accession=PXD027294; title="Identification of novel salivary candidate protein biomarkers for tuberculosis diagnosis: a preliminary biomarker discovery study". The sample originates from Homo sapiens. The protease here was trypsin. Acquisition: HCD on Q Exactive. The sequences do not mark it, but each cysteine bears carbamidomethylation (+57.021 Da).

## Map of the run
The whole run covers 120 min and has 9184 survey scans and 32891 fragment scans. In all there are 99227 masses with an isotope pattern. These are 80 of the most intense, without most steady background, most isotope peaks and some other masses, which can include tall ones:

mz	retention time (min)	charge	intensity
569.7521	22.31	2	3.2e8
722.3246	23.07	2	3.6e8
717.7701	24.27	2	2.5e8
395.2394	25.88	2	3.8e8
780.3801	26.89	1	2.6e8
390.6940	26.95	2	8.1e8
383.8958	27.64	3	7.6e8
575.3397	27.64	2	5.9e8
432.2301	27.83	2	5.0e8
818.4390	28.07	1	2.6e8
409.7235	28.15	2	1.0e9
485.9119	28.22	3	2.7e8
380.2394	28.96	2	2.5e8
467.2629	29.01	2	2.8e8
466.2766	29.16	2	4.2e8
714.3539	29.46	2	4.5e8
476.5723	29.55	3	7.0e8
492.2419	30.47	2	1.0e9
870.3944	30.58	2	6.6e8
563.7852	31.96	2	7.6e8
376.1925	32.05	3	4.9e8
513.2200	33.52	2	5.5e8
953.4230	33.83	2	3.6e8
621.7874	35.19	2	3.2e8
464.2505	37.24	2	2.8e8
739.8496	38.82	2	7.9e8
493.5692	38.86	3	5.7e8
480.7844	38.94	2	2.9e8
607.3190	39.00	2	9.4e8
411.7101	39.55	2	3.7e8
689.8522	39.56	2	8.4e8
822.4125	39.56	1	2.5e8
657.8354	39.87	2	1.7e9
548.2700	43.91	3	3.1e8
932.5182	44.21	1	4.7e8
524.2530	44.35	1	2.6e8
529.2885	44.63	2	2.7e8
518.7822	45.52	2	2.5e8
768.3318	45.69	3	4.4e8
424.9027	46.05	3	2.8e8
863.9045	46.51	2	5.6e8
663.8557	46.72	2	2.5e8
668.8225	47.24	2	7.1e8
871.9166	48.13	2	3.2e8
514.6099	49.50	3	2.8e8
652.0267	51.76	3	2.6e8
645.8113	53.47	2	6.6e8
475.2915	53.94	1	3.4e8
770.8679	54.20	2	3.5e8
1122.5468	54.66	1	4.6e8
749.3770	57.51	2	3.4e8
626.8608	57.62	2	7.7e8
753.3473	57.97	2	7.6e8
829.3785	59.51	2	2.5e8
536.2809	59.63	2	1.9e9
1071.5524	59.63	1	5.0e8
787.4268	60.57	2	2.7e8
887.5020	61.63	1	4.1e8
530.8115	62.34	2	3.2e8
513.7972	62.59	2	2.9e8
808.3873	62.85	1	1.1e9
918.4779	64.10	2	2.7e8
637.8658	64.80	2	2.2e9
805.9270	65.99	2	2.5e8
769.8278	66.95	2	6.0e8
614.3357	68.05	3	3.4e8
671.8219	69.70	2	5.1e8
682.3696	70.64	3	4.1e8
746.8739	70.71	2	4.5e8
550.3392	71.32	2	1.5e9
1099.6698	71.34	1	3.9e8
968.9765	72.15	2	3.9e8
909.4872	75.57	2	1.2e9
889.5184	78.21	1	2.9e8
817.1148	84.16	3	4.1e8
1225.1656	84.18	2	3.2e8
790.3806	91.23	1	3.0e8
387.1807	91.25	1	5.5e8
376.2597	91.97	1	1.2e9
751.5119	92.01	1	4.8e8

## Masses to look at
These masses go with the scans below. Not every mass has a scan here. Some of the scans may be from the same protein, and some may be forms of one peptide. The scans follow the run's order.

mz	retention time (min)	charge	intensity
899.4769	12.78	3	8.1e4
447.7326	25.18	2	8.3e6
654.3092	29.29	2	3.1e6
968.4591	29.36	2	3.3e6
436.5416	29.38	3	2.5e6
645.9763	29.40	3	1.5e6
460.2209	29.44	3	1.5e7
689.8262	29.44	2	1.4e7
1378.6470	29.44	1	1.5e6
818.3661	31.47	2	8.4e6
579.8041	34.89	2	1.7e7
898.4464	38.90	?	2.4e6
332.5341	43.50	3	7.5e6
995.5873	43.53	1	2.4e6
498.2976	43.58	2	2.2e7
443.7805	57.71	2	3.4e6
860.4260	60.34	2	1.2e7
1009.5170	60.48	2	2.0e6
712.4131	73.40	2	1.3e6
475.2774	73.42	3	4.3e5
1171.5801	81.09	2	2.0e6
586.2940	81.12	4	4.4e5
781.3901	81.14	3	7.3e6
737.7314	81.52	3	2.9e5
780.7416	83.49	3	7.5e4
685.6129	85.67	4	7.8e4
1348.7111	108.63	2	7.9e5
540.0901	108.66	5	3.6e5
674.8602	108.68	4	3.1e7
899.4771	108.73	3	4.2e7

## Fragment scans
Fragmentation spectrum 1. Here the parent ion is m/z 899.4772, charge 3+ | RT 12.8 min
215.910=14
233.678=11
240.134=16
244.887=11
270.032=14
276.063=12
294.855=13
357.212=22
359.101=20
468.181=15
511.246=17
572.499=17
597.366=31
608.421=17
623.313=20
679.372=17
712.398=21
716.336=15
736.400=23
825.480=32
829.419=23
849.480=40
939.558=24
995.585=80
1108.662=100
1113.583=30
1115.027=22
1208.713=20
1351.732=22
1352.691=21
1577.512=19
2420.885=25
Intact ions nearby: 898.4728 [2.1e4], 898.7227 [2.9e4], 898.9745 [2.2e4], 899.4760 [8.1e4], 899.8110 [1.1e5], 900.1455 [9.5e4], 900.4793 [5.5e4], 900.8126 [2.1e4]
Putative IDs:
  EKVETELQGVCDTVLGLLDSHLIK [0.90]
Protein: 14-3-3 protein sigma (SFN, P31947)
Fragment matches: 240.13 b2-H2O+ | 276.06 internal CD | 357.21 b3+ | 597.37 y5+ | 712.40 y6+ | 716.34 b6+ | 825.48 y7+ | 829.42 b7+ | 995.59 y9+ | 1108.66 y10+ | 1113.58 b10+

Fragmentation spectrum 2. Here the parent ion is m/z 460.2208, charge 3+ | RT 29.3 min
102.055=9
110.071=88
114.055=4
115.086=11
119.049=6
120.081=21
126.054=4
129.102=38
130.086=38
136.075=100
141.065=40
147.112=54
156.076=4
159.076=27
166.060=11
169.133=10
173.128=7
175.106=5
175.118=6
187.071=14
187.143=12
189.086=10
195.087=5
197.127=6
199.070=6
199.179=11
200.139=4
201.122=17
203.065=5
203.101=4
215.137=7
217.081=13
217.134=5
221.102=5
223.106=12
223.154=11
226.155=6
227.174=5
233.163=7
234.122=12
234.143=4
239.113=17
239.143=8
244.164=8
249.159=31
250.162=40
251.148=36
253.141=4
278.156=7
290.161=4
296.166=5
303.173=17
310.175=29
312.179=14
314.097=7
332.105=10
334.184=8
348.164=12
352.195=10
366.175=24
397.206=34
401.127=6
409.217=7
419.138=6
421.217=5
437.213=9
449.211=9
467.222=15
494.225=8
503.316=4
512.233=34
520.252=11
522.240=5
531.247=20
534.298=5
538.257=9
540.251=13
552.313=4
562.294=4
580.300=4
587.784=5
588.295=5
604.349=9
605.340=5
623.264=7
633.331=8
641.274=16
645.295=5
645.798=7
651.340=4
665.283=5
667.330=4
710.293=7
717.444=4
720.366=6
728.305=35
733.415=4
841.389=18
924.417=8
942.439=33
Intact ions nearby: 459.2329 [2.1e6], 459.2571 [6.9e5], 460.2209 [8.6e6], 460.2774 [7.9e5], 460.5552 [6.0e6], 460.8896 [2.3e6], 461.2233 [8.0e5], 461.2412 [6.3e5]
Putative IDs:
  ADLHTLSEDSYK [0.99]
Protein: 14-3-3 protein sigma (SFN, P31947)
Fragment matches: 102.06 E immonium | 110.07 H immonium | 129.10 y1-H2O+ | 130.09 y1-NH3+ | 136.08 Y immonium | 147.11 y1+ | 159.08 a2+ | 173.13 internal LS-CO | 187.07 b2+ | 187.14 internal TL-CO | 189.09 internal SE-CO | 197.13 internal TL-H2O | 199.07 internal SE-H2O | 201.12 internal LS | 203.07 internal DS | 215.14 internal TL | 217.08 internal SE | 221.10 internal HT-H2O | 223.15 internal LH-CO | 239.11 internal HT | 251.15 internal LH | 310.18 y2+ | 314.10 internal SED-H2O | 332.11 internal SED | 334.18 internal LHT-H2O | 352.20 internal LHT | 366.18 internal DLH | 397.21 y3+ | 409.22 a4+ | 419.14 internal SEDS | 437.21 b4+ | 467.22 internal DLHT | 494.23 y4-H2O+ | 512.23 y4+ | 520.25 b5-H2O+ | 531.25 y9-H2O++ | 538.26 b5+ | 540.25 y9++ | 587.78 y10-H2O++ | 623.26 y5-H2O+ | 633.33 b6-H2O+ | 641.27 y5+ | 645.30 y11-H2O++ | 645.80 y11-NH3++ | 651.34 b6+ | 710.29 y6-H2O+ | 720.37 b7-H2O+ | 728.31 y6+ | 841.39 y7+ | 942.44 y8+

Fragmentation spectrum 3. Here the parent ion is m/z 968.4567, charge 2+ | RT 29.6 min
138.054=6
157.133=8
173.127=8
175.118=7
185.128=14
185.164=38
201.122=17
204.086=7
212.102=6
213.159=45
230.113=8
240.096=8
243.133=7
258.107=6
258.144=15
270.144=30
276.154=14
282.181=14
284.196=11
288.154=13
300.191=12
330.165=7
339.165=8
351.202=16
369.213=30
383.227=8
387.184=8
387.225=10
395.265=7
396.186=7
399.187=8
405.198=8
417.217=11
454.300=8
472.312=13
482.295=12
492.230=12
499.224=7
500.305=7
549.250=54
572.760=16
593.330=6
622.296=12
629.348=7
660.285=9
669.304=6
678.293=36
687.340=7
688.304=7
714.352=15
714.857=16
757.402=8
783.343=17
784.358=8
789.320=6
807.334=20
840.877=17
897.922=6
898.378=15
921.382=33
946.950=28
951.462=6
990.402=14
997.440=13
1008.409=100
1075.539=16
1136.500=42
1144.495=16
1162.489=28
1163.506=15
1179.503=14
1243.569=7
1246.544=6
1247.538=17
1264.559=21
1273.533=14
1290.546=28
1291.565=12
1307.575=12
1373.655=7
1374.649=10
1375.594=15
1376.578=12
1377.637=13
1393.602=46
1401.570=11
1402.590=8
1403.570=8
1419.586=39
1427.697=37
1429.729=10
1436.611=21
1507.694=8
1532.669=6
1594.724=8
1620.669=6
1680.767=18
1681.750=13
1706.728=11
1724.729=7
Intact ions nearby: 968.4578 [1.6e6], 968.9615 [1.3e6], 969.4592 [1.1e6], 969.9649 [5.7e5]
Putative IDs:
  VLSSIEQK[+43.0058]SNEEGSEEK [0.90]
Protein: 14-3-3 protein sigma (SFN, P31947)
Fragment matches: 173.13 internal LS-CO | 185.16 a2+ | 201.12 internal LS | 213.16 b2+ | 230.11 internal EQ-CO | 240.10 internal EQ-H2O | 243.13 internal IE | 258.11 internal EQ | 258.14 y2-H2O+ | 270.14 internal LSS-H2O | 276.15 y2+ | 282.18 b3-H2O+ | 288.15 internal LSS | 300.19 b3+ | 330.17 internal SIE | 369.21 b4-H2O+ | 387.18 y3-H2O+ | 387.23 b4+ | 405.20 y3+ | 472.31 a5+ | 482.30 b5-H2O+ | 492.23 y4+ | 500.31 b5+ | 549.25 y5+ | 629.35 b6+ | 660.29 y6-H2O+ | 678.29 y6+ | 757.40 b7+ | 789.32 y7-H2O+ | 807.33 y7+ | 921.38 y8+ | 990.40 y9-H2O+ | 1008.41 y9+ | 1162.49 y10-NH3+ | 1179.50 y10+ | 1290.55 y11-NH3+ | 1307.58 y11+ | 1419.59 y12-NH3+ | 1436.61 y12+ | 1532.67 y13-NH3+ | 1706.73 y15-NH3+

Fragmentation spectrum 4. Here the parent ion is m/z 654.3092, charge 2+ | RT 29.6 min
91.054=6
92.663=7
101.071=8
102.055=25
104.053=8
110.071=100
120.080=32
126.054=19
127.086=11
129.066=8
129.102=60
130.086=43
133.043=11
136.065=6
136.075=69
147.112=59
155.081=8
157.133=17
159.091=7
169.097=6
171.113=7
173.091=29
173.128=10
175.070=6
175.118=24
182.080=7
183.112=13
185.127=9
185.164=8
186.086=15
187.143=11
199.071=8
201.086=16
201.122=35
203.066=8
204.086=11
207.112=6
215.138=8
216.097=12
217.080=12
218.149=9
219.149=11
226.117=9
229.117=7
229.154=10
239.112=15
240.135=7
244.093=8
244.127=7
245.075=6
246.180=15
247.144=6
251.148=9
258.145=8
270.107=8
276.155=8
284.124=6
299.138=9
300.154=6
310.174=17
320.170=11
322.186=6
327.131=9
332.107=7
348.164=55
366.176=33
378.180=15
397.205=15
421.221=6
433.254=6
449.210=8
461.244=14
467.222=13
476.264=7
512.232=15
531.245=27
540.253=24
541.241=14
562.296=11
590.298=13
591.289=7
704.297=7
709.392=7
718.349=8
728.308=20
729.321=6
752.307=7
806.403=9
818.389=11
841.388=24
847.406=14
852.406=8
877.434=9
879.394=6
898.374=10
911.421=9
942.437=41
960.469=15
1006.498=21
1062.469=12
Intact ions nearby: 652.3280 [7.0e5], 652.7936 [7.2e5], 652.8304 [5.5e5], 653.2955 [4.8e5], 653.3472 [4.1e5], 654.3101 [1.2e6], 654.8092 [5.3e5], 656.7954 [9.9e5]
Compared with scan 2, the neutral mass is about 71.04 Da lighter. Shared peaks include that scan's y1+, y2+, y3+, y4+, y6+, y7+, y8+ and y9++. Moved by the same mass: that scan's b4+ to 366.18 (b3+ here), b5+ to 467.22 (b4+ here).
Putative IDs:
  DLHTLSEDSYK [0.99]
Protein: 14-3-3 protein sigma (SFN, P31947)
Fragment matches: 102.06 E immonium | 110.07 H immonium | 129.10 y1-H2O+ | 130.09 y1-NH3+ | 136.08 Y immonium | 147.11 y1+ | 175.07 internal DS-CO | 187.14 internal TL-CO | 199.07 internal SE-H2O | 201.12 a2+ | 203.07 internal DS | 215.14 internal TL | 217.08 internal SE | 229.12 b2+ | 239.11 internal HT | 245.08 internal ED | 251.15 internal LH | 310.17 y2+ | 332.11 internal SED | 348.16 b3-H2O+ | 366.18 b3+ | 397.21 y3+ | 449.21 b4-H2O+ | 467.22 b4+ | 512.23 y4+ | 531.25 y9-H2O++ | 540.25 y9++ | 562.30 b5-H2O+ | 728.31 y6+ | 841.39 y7+ | 942.44 y8+ | 1062.47 y9-NH3+

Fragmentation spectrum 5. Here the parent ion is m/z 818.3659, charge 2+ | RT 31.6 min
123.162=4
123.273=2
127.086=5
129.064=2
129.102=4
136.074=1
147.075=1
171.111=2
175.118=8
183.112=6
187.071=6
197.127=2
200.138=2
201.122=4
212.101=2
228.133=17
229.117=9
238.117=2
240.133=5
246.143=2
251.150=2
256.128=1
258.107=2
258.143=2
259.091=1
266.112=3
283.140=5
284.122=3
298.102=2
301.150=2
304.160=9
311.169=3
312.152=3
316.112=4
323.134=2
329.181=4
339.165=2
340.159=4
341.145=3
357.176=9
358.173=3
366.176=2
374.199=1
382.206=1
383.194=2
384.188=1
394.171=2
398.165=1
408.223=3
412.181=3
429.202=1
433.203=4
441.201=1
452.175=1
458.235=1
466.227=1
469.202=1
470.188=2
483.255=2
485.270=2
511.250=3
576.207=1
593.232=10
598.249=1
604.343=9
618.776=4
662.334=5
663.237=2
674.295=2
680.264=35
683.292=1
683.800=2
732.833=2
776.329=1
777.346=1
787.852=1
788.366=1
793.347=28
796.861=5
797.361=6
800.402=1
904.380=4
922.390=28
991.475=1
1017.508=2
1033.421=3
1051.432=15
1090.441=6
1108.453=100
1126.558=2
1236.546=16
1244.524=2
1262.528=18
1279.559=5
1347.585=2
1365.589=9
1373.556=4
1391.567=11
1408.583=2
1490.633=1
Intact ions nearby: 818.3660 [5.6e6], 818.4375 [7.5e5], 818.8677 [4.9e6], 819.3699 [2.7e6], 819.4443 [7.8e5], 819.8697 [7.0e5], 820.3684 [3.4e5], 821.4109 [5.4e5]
Putative IDs:
  GAVEK[+43.0058]GEELSCEER [0.90]
Protein: 14-3-3 protein sigma (SFN, P31947)
Fragment matches: 129.06 b2+ | 171.11 internal AV | 175.12 y1+ | 183.11 internal LS-H2O | 187.07 internal GE | 200.14 a3+ | 201.12 internal LS | 228.13 b3+ | 229.12 internal VE | 259.09 internal EE | 283.14 internal EK[+43.0058]-H2O | 298.10 internal GEE-H2O | 301.15 internal EK[+43.0058] | 304.16 y2+ | 316.11 internal GEE | 329.18 a4+ | 339.17 b4-H2O+ | 340.16 internal EK[+43.0058]G-H2O | 357.18 b4+ | 358.17 internal EK[+43.0058]G | 433.20 y3+ | 511.25 b5-NH3+ | 576.21 y4-NH3+ | 593.23 y4+ | 663.24 y5-NH3+ | 680.26 y5+ | 793.35 y6+ | 904.38 y7-H2O+ | 922.39 y7+ | 1033.42 y8-H2O+ | 1051.43 y8+ | 1090.44 y9-H2O+ | 1108.45 y9+ | 1262.53 y10-NH3+ | 1279.56 y10+ | 1391.57 y11-NH3+ | 1408.58 y11+ | 1490.63 y12-NH3+

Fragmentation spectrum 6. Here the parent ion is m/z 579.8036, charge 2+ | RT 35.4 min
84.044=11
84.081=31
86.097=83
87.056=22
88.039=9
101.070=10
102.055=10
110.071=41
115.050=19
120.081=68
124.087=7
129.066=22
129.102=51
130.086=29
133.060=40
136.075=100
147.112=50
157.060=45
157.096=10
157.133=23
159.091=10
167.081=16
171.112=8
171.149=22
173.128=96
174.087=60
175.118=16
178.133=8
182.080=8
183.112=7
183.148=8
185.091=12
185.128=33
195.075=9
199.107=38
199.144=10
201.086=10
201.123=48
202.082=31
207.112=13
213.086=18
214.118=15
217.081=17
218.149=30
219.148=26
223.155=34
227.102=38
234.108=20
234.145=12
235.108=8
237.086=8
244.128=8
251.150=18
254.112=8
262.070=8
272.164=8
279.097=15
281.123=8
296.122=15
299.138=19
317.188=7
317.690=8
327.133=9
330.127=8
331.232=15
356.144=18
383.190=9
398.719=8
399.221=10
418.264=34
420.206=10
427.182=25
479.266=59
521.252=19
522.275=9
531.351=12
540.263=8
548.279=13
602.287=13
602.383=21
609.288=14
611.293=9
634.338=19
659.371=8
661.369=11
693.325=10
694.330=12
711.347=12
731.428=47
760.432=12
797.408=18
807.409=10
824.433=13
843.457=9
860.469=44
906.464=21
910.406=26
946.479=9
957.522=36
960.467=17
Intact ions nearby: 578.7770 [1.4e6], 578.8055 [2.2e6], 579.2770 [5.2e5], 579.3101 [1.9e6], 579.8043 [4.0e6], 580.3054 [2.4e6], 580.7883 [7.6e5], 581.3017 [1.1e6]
Putative IDs:
  NSPEEAISLAK [0.99]
Protein: 14-3-3 protein sigma (SFN, P31947)
Fragment matches: 84.04 E-H2O immonium | 84.08 K-NH3 immonium | 86.10 L/I immonium | 87.06 a1+ | 102.06 E immonium | 129.10 y1-H2O+ | 130.09 y1-NH3+ | 147.11 y1+ | 174.09 a2+ | 201.12 y2-NH3+ | 202.08 b2+ | 218.15 y2+ | 281.12 b3-H2O+ | 330.13 internal EEA | 331.23 y3+ | 356.14 internal PEE | 418.26 y4+ | 427.18 internal PEEA | 479.27 y9++ | 531.35 y5+ | 540.26 internal PEEAI | 602.38 y6+ | 731.43 y7+ | 860.47 y8+ | 957.52 y9+

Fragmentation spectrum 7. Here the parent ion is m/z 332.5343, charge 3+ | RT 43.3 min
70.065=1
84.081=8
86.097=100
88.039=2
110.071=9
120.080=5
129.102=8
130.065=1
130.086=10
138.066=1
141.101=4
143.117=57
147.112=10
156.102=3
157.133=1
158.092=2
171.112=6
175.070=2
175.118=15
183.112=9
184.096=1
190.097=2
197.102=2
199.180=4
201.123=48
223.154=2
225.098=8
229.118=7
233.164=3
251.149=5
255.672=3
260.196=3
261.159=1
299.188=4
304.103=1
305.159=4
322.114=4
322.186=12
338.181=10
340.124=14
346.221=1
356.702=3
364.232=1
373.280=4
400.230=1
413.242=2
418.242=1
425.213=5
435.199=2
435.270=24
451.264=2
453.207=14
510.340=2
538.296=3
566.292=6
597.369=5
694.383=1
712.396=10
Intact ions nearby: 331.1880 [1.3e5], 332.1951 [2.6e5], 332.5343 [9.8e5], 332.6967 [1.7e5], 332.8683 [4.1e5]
Putative IDs:
  GLLDSHLIK [0.99]
Protein: 14-3-3 protein sigma (SFN, P31947)
Fragment matches: 84.08 K-NH3 immonium | 86.10 L/I immonium | 88.04 D immonium | 110.07 H immonium | 129.10 y1-H2O+ | 130.09 y1-NH3+ | 143.12 a2+ | 147.11 y1+ | 171.11 b2+ | 197.10 internal SH-CO | 201.12 internal LD-CO | 223.15 internal HL-CO | 225.10 internal SH | 229.12 internal LD | 251.15 internal HL | 255.67 y4++ | 260.20 y2+ | 299.19 y5++ | 322.11 internal DSH-H2O | 338.18 internal SHL | 340.12 internal DSH | 356.70 y6++ | 364.23 internal HLI | 373.28 y3+ | 413.24 y7++ | 451.26 internal SHLI | 453.21 internal LDSH | 510.34 y4+ | 597.37 y5+ | 694.38 y6-H2O+ | 712.40 y6+

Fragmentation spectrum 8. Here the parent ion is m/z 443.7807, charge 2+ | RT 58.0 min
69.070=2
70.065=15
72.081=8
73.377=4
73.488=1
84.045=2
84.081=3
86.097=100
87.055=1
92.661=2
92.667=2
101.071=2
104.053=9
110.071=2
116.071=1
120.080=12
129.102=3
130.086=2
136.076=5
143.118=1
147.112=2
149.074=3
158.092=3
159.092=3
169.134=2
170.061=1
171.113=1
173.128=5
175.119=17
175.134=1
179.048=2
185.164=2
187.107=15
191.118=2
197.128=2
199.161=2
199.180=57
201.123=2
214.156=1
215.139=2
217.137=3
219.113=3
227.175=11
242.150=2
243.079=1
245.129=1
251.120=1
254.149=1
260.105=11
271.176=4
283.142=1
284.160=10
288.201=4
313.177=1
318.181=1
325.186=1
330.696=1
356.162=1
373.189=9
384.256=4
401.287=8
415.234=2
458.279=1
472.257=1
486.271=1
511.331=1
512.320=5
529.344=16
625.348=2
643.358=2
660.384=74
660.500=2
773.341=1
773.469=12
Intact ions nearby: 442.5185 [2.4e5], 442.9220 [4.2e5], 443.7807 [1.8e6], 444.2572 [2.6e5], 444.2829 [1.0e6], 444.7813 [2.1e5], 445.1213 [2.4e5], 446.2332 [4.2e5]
Putative IDs:
  LIMQLLR [0.99]
Protein: 14-3-3 protein sigma (SFN, P31947) (or a close relative)
Fragment matches: 84.05 Q-NH3 immonium | 86.10 L/I immonium | 101.07 Q immonium | 104.05 M immonium | 158.09 y1-NH3+ | 175.12 y1+ | 199.18 a2+ | 214.16 internal QL-CO | 217.14 internal IM-CO | 227.18 b2+ | 242.15 internal QL | 245.13 internal IM | 260.11 internal MQ | 271.18 y2-NH3+ | 288.20 y2+ | 330.70 y5++ | 373.19 internal IMQ | 384.26 y3-NH3+ | 401.29 y3+ | 458.28 a4+ | 486.27 b4+ | 511.33 y4-H2O+ | 512.32 y4-NH3+ | 529.34 y4+ | 643.36 y5-NH3+ | 660.38 y5+ | 773.47 y6+

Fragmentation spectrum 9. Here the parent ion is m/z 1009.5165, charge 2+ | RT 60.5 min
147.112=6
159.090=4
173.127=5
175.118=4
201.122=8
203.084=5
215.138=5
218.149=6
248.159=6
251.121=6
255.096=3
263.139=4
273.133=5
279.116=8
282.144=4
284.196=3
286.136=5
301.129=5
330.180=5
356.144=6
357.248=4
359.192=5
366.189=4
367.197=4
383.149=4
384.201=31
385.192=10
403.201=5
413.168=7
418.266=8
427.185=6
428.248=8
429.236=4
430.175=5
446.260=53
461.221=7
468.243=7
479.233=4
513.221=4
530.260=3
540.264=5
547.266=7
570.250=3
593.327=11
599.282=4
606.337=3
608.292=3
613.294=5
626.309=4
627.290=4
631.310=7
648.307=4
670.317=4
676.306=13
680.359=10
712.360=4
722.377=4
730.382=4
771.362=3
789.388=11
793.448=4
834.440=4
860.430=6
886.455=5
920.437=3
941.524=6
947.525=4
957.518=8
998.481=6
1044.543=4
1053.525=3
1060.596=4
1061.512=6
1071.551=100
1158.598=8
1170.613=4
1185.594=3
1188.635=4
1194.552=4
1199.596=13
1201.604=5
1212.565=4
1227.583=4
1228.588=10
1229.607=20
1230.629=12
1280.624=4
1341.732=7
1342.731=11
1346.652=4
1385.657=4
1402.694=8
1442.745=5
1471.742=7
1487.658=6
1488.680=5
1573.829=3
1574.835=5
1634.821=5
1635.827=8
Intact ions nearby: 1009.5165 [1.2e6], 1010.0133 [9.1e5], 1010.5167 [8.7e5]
Relative to scan 6, this peptide measures about 859.43 Da heavier. Recurring here: scan 6's y1+, y2+, y4+ and y9+. Shifted by that mass: that scan's b2+ to 1061.51 (b9+ here).
Putative IDs:
  VFHYEIANSPEEAISLAK [0.99]
Protein: 14-3-3 protein sigma (SFN, P31947)
Fragment matches: 147.11 y1+ | 201.12 y2-NH3+ | 218.15 y2+ | 356.14 internal PEE | 366.19 b3-H2O+ | 384.20 b3+ | 418.27 y4+ | 540.26 internal PEEAI | 547.27 b4+ | 648.31 a5+ | 676.31 b5+ | 789.39 b6+ | 860.43 b7+ | 886.46 y16++ | 957.52 y9+ | 1044.54 y10+ | 1061.51 b9+ | 1158.60 y11+ | 1342.73 y13+ | 1471.74 y14+ | 1487.66 b13+ | 1634.82 y15+ | 1635.83 y15+ isotope

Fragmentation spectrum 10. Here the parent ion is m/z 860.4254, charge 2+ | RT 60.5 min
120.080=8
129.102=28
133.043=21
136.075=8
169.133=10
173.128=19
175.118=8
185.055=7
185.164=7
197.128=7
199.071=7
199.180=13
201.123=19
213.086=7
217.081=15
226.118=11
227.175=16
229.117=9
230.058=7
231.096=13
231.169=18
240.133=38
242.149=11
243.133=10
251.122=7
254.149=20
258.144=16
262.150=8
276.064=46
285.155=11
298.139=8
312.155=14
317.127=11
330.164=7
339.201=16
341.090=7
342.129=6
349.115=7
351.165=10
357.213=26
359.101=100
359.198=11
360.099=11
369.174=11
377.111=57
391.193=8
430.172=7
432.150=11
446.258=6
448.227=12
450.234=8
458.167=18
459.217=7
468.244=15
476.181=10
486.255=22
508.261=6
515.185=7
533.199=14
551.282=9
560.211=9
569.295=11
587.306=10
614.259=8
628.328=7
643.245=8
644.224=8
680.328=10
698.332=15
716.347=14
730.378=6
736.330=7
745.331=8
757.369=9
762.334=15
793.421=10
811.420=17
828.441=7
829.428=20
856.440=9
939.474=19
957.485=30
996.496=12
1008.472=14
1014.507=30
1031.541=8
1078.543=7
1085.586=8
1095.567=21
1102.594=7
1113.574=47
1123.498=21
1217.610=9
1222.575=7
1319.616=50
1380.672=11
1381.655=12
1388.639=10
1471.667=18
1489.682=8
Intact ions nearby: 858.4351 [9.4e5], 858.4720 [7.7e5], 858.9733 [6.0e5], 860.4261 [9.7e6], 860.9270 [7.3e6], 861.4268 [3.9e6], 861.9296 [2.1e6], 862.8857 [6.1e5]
Against scan 1, this peptide measures about 976.57 Da lighter. The peaks in common include that scan's b3+, b6+, b7+ and b10+.
Putative IDs:
  EKVETELQGVCDTVL [0.99]
Protein: 14-3-3 protein sigma (SFN, P31947)
Fragment matches: 133.04 C(cam) immonium | 231.17 y2+ | 240.13 b2-H2O+ | 258.14 b2+ | 285.16 internal QGV | 312.16 internal VET-H2O | 317.13 internal GVC | 330.16 internal VET | 339.20 b3-H2O+ | 357.21 b3+ | 359.10 internal CDT-H2O | 377.11 internal CDT | 468.24 b4-H2O+ | 476.18 internal VCDT | 486.26 b4+ | 569.30 b5-H2O+ | 587.31 b5+ | 698.33 b6-H2O+ | 716.35 b6+ | 811.42 b7-H2O+ | 829.43 b7+ | 939.47 b8-H2O+ | 957.49 b8+ | 996.50 b9-H2O+ | 1014.51 b9+ | 1085.59 a10+ | 1095.57 b10-H2O+ | 1113.57 b10+ | 1388.64 b12+ | 1471.67 b13-H2O+ | 1489.68 b13+

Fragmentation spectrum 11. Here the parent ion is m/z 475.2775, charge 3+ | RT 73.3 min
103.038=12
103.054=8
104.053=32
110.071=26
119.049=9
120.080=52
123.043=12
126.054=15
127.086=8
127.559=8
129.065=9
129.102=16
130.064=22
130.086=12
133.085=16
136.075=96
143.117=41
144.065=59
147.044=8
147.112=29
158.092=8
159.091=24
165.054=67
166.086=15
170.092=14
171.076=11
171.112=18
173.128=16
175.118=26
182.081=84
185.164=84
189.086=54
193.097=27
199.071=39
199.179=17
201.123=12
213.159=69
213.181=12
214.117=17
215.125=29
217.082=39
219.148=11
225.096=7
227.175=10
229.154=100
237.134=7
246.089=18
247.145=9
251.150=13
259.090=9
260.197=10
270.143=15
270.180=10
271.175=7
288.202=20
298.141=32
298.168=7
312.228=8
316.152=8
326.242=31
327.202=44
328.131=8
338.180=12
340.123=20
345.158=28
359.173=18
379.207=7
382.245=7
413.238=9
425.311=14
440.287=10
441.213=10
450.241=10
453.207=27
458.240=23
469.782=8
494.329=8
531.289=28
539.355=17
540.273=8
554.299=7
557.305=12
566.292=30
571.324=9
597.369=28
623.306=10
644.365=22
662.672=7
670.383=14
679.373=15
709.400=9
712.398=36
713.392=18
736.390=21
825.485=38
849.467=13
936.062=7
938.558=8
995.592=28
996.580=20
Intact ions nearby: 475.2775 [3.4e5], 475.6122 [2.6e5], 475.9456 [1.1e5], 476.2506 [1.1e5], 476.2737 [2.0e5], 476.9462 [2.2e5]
Against scan 7, the neutral mass is about 428.23 Da heavier. The peaks in common include that scan's y1+, y2+, y5+, y6+ and y7++. Shifted by that mass, divided by the ion's charge: that scan's y4+ to 938.56 (y8+ here), y4++ to 469.78 (y8++ here).
Putative IDs:
  DTVLGLLDSHLIK [0.99]
Protein: 14-3-3 protein sigma (SFN, P31947)
Fragment matches: 110.07 H immonium | 129.10 y1-H2O+ | 130.09 y1-NH3+ | 147.11 y1+ | 189.09 a2+ | 199.07 b2-H2O+ | 217.08 b2+ | 260.20 y2+ | 298.14 b3-H2O+ | 316.15 b3+ | 413.24 y7++ | 469.78 y8++ | 597.37 y5+ | 712.40 y6+ | 825.49 y7+ | 938.56 y8+ | 995.59 y9+

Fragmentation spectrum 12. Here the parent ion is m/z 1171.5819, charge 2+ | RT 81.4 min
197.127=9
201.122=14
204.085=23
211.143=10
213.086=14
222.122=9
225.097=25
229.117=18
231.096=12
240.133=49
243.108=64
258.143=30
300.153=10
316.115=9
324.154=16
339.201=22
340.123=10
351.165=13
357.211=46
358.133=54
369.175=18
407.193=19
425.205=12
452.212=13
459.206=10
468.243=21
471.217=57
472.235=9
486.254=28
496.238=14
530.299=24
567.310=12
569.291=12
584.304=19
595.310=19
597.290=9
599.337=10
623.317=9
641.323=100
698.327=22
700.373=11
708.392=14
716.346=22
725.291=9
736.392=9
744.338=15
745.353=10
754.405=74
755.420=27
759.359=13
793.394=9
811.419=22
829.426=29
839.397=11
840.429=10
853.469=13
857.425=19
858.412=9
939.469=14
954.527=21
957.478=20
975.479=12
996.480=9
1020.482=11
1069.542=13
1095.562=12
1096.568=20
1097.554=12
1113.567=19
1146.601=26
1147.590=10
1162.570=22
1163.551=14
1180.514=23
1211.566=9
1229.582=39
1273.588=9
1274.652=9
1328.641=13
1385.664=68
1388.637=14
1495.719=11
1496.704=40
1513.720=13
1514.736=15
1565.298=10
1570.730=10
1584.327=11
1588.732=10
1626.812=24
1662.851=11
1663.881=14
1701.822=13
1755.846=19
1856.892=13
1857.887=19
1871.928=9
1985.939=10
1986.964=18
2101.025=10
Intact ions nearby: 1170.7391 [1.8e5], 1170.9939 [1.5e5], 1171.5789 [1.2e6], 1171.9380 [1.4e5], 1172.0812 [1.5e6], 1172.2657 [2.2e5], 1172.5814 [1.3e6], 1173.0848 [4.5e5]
Against scan 1, this peptide measures about 354.26 Da lighter. The peaks in common include scan 1's b3+, b6+, b7+ and b10+. Moved by the same mass: that scan's y5+ to 243.11 (y2+ here), y6+ to 358.13 (y3+ here), y7+ to 471.22 (y4+ here), y9+ to 641.32 (y6+ here), y10+ to 754.41 (y7+ here).
Putative IDs:
  EKVETELQGVCDTVLGLLDSH [0.99]
Protein: 14-3-3 protein sigma (SFN, P31947)
Fragment matches: 201.12 internal TV | 213.09 internal ET-H2O | 225.10 y2-H2O+ | 229.12 internal VE | 231.10 internal ET | 240.13 b2-H2O+ | 243.11 y2+ | 258.14 b2+ | 339.20 b3-H2O+ | 340.12 y3-H2O+ | 357.21 b3+ | 358.13 y3+ | 459.21 internal VETE | 468.24 b4-H2O+ | 471.22 y4+ | 472.24 internal TELQ | 486.25 b4+ | 569.29 b5-H2O+ | 584.30 y5+ | 623.32 y6-H2O+ | 641.32 y6+ | 698.33 b6-H2O+ | 716.35 b6+ | 736.39 y7-H2O+ | 745.35 b13++ | 754.41 y7+ | 811.42 b7-H2O+ | 829.43 b7+ | 853.47 y8+ | 939.47 b8-H2O+ | 954.53 y9+ | 957.48 b8+ | 996.48 b9-H2O+ | 1069.54 y10+ | 1095.56 b10-H2O+ | 1113.57 b10+ | 1162.57 precursor-H2O++ | 1211.57 y11-H2O+ | 1229.58 y11+ | 1273.59 b11+ | 1328.64 y12+ | 1385.66 y13+ | 1388.64 b12+ | 1495.72 y14-H2O+ | 1496.70 y14-NH3+ | 1513.72 y14+ | 1514.74 y14+ isotope | 1570.73 b14-H2O+ | 1588.73 b14+ | 1626.81 y15+ | 1701.82 b15+ | 1755.85 y16+ | 1856.89 y17+ | 1857.89 y17+ isotope | 1871.93 b17+ | 1985.94 y18+

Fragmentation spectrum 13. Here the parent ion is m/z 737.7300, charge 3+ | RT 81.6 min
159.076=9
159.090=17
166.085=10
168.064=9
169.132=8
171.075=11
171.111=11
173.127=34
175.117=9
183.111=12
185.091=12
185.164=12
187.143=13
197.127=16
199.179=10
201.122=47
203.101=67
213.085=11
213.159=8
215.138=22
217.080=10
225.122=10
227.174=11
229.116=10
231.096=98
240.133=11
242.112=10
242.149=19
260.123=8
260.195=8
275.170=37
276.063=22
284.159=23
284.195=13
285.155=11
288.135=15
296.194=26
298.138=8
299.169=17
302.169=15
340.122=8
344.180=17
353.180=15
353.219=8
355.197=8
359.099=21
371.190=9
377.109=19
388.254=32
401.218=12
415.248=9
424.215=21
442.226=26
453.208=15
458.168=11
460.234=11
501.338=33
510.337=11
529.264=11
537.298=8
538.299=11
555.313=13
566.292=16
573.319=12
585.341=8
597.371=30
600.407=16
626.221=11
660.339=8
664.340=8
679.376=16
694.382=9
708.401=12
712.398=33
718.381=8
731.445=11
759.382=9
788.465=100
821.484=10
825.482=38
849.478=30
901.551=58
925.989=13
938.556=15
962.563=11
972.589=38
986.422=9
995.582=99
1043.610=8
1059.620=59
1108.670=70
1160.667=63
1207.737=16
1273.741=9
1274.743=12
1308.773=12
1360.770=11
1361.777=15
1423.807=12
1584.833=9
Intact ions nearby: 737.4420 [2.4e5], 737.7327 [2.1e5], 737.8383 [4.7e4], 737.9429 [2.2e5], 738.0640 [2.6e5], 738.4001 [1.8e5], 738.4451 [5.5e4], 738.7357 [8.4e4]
Compared with scan 1, the neutral mass is about 485.24 Da lighter. Shared peaks include that scan's y5+, y6+, y7+, y9+ and y10+. Moved by the same mass: that scan's b6+ to 231.10 (b2+ here), b7+ to 344.18 (b3+ here).
Putative IDs:
  TELQGVCDTVLGLLDSHLIK [0.99]
Protein: 14-3-3 protein sigma (SFN, P31947)
Fragment matches: 187.14 y3++ | 203.10 a2+ | 213.09 b2-H2O+ | 231.10 b2+ | 260.20 y2+ | 284.20 internal LGL | 285.16 internal QGV | 299.17 internal LQG | 340.12 internal DSH | 344.18 b3+ | 353.18 internal ELQ-H2O | 359.10 internal CDT-H2O | 371.19 internal ELQ | 377.11 internal CDT | 453.21 internal LDSH | 510.34 y4+ | 529.26 b5+ | 597.37 y5+ | 694.38 y6-H2O+ | 712.40 y6+ | 825.48 y7+ | 925.99 y17-NH3++ | 938.56 y8+ | 986.42 b9-H2O+ | 995.58 y9+ | 1108.67 y10+ | 1207.74 y11+ | 1308.77 y12+ | 1423.81 y13+

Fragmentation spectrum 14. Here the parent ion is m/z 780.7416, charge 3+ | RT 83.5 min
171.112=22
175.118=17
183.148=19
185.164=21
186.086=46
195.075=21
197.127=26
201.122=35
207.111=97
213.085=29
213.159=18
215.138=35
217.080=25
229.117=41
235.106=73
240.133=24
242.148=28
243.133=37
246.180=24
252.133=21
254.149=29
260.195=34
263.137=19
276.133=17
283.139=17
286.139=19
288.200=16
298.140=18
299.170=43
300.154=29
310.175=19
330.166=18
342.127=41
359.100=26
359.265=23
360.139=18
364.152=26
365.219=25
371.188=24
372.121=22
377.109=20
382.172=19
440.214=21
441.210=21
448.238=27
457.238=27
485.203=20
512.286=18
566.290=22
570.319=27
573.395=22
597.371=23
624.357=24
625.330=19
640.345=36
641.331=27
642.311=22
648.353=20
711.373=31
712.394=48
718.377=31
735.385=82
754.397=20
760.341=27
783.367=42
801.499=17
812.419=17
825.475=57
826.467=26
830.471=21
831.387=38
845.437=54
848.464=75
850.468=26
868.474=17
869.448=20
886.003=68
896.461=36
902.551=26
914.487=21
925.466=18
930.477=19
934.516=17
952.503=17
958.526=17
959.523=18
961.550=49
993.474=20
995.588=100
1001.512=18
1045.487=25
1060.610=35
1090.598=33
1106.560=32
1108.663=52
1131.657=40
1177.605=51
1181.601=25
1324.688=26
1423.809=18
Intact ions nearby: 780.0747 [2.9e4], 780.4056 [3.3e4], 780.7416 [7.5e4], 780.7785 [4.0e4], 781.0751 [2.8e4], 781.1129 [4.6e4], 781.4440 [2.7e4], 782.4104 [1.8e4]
Against scan 13, the neutral mass is about 129.03 Da heavier. The peaks in common include that scan's y2+, y5+, y6+, y7+, y9+, y10+ and y13+. Moved by the same mass: that scan's b2+ to 360.14 (b3+ here).
Putative IDs:
  ETELQGVCDTVLGLLDSHLIK [0.90]
Protein: 14-3-3 protein sigma (SFN, P31947)
Fragment matches: 213.09 b2-H2O+ | 260.20 y2+ | 342.13 b3-H2O+ | 360.14 b3+ | 597.37 y5+ | 712.39 y6+ | 825.48 y7+ | 934.52 y17++ | 995.59 y9+ | 1108.66 y10+ | 1423.81 y13+

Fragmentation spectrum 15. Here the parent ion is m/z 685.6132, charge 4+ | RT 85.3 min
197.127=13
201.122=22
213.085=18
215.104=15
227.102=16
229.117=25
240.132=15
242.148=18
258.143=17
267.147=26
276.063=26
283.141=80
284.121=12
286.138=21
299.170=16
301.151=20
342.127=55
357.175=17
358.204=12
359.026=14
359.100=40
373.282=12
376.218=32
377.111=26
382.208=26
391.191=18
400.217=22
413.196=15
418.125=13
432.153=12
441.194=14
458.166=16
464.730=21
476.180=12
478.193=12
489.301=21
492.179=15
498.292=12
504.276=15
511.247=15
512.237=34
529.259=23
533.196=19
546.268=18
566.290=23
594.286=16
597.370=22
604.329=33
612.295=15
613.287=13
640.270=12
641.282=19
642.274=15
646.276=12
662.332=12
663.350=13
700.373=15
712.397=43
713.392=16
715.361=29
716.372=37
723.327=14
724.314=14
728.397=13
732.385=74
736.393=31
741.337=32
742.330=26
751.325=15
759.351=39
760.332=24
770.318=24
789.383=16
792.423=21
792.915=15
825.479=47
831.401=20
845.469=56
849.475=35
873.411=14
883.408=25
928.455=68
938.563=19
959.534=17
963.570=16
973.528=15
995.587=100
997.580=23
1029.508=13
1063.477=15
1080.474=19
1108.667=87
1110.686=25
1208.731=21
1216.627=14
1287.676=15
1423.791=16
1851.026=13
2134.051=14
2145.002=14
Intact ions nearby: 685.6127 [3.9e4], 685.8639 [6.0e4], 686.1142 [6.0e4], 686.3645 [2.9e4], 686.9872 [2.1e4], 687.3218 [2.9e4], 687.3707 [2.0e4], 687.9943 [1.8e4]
Putative IDs:
  EK[+43.0058]VETELQGVCDTVLGLLDSHLIK [0.50]
  [+43.0058]-EKVETELQGVCDTVLGLLDSHLIK [0.40]
The peaks do not settle the modification site.
Protein: 14-3-3 protein sigma (SFN, P31947)
Fragment matches (best match): 283.14 b2-H2O+ | 284.12 b2-NH3+ | 299.17 internal LQG | 301.15 b2+ | 359.10 internal CDT-H2O | 373.28 y3+ | 377.11 internal CDT | 382.21 b3-H2O+ | 400.22 b3+ | 432.15 internal GVCD | 476.18 internal VCDT | 498.29 y9++ | 511.25 b4-H2O+ | 512.24 b4-NH3+ | 529.26 b4+ | 597.37 y5+ | 612.30 b5-H2O+ | 613.29 b5-NH3+ | 712.40 y6+ | 741.34 b6-H2O+ | 742.33 b6-NH3+ | 759.35 b6+ | 792.42 y14++ | 825.48 y7+ | 938.56 y8+ | 995.59 y9+ | 1108.67 y10+

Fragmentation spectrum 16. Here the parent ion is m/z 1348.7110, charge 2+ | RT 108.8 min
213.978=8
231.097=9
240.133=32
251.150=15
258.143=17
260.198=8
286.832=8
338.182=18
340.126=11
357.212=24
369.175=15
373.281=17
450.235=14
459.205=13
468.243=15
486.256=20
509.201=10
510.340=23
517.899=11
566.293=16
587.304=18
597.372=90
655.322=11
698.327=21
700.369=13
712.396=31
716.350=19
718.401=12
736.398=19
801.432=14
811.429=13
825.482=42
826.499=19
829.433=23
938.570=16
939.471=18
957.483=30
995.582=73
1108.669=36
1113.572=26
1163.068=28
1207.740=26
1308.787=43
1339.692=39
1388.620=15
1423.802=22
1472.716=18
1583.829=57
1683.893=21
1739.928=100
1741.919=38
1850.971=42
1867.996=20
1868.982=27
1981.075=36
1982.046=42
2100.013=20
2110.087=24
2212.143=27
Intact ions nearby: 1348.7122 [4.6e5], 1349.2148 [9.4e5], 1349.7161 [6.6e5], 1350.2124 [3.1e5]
The same neutral mass as scan 1, at another charge, but 96 min later. Recurring here: that scan's b6+, b7+, b10+, y5+, y6+, y7+, y9+ and y10+.
Putative IDs:
  EKVETELQGVCDTVLGLLDSHLIK [0.99]
Protein: 14-3-3 protein sigma (SFN, P31947)
Fragment matches: 231.10 internal ET | 240.13 b2-H2O+ | 251.15 internal HL | 258.14 b2+ | 260.20 y2+ | 338.18 internal SHL | 340.13 internal DSH | 357.21 b3+ | 373.28 y3+ | 459.21 internal VETE | 468.24 b4-H2O+ | 486.26 b4+ | 510.34 y4+ | 587.30 b5+ | 597.37 y5+ | 698.33 b6-H2O+ | 712.40 y6+ | 716.35 b6+ | 801.43 a7+ | 811.43 b7-H2O+ | 825.48 y7+ | 829.43 b7+ | 938.57 y8+ | 939.47 b8-H2O+ | 957.48 b8+ | 995.58 y9+ | 1108.67 y10+ | 1113.57 b10+ | 1207.74 y11+ | 1308.79 y12+ | 1339.69 precursor-H2O++ | 1388.62 b12+ | 1423.80 y13+ | 1583.83 y14+ | 1739.93 y16+ | 1850.97 y17-NH3+ | 1868.00 y17+ | 1981.08 y18+ | 2100.01 b19+ | 2110.09 y19+

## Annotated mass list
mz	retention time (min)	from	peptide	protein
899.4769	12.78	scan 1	EKVETELQGVCDTVLGLLDSHLIK	SFN
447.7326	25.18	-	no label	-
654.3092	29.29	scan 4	DLHTLSEDSYK	SFN
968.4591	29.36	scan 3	VLSSIEQK[+43.0058]SNEEGSEEK	SFN
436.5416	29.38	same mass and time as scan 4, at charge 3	DLHTLSEDSYK	SFN
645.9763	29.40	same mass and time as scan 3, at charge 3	VLSSIEQK[+43.0058]SNEEGSEEK	SFN
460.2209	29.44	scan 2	ADLHTLSEDSYK	SFN
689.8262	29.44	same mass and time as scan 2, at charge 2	ADLHTLSEDSYK	SFN
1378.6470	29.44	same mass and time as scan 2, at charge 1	ADLHTLSEDSYK	SFN
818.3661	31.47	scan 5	GAVEK[+43.0058]GEELSCEER	SFN
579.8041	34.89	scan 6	NSPEEAISLAK	SFN
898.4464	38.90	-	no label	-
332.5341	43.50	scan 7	GLLDSHLIK	SFN
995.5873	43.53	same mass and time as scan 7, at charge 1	GLLDSHLIK	SFN
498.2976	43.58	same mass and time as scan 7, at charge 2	GLLDSHLIK	SFN
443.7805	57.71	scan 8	LIMQLLR	SFN (or a close relative)
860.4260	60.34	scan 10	EKVETELQGVCDTVL	SFN
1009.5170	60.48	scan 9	VFHYEIANSPEEAISLAK	SFN
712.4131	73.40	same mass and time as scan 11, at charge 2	DTVLGLLDSHLIK	SFN
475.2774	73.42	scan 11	DTVLGLLDSHLIK	SFN
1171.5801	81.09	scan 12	EKVETELQGVCDTVLGLLDSH	SFN
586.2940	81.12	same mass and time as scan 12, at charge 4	EKVETELQGVCDTVLGLLDSH	SFN
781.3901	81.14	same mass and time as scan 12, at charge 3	EKVETELQGVCDTVLGLLDSH	SFN
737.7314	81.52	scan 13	TELQGVCDTVLGLLDSHLIK	SFN
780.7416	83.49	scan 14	ETELQGVCDTVLGLLDSHLIK	SFN
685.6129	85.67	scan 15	EK[+43.0058]VETELQGVCDTVLGLLDSHLIK (site uncertain)	SFN
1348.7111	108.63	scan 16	EKVETELQGVCDTVLGLLDSHLIK	SFN
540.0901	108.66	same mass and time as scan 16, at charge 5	EKVETELQGVCDTVLGLLDSHLIK	SFN
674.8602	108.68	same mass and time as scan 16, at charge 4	EKVETELQGVCDTVLGLLDSHLIK	SFN
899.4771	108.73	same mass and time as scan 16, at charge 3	EKVETELQGVCDTVLGLLDSHLIK	SFN

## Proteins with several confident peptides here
- Scans 1, 2, 3, 4, 5, 6, 7, 8, 9, 10, 11, 12, 13, 14, 15 and 16: 14 peptides of 14-3-3 protein sigma (SFN, P31947). These scans cover residues 28-41, 61-77, 86-109, 178-195, 203-214 and 218-224 of its 248 residues. 1 of the peptides could also come from a close relative.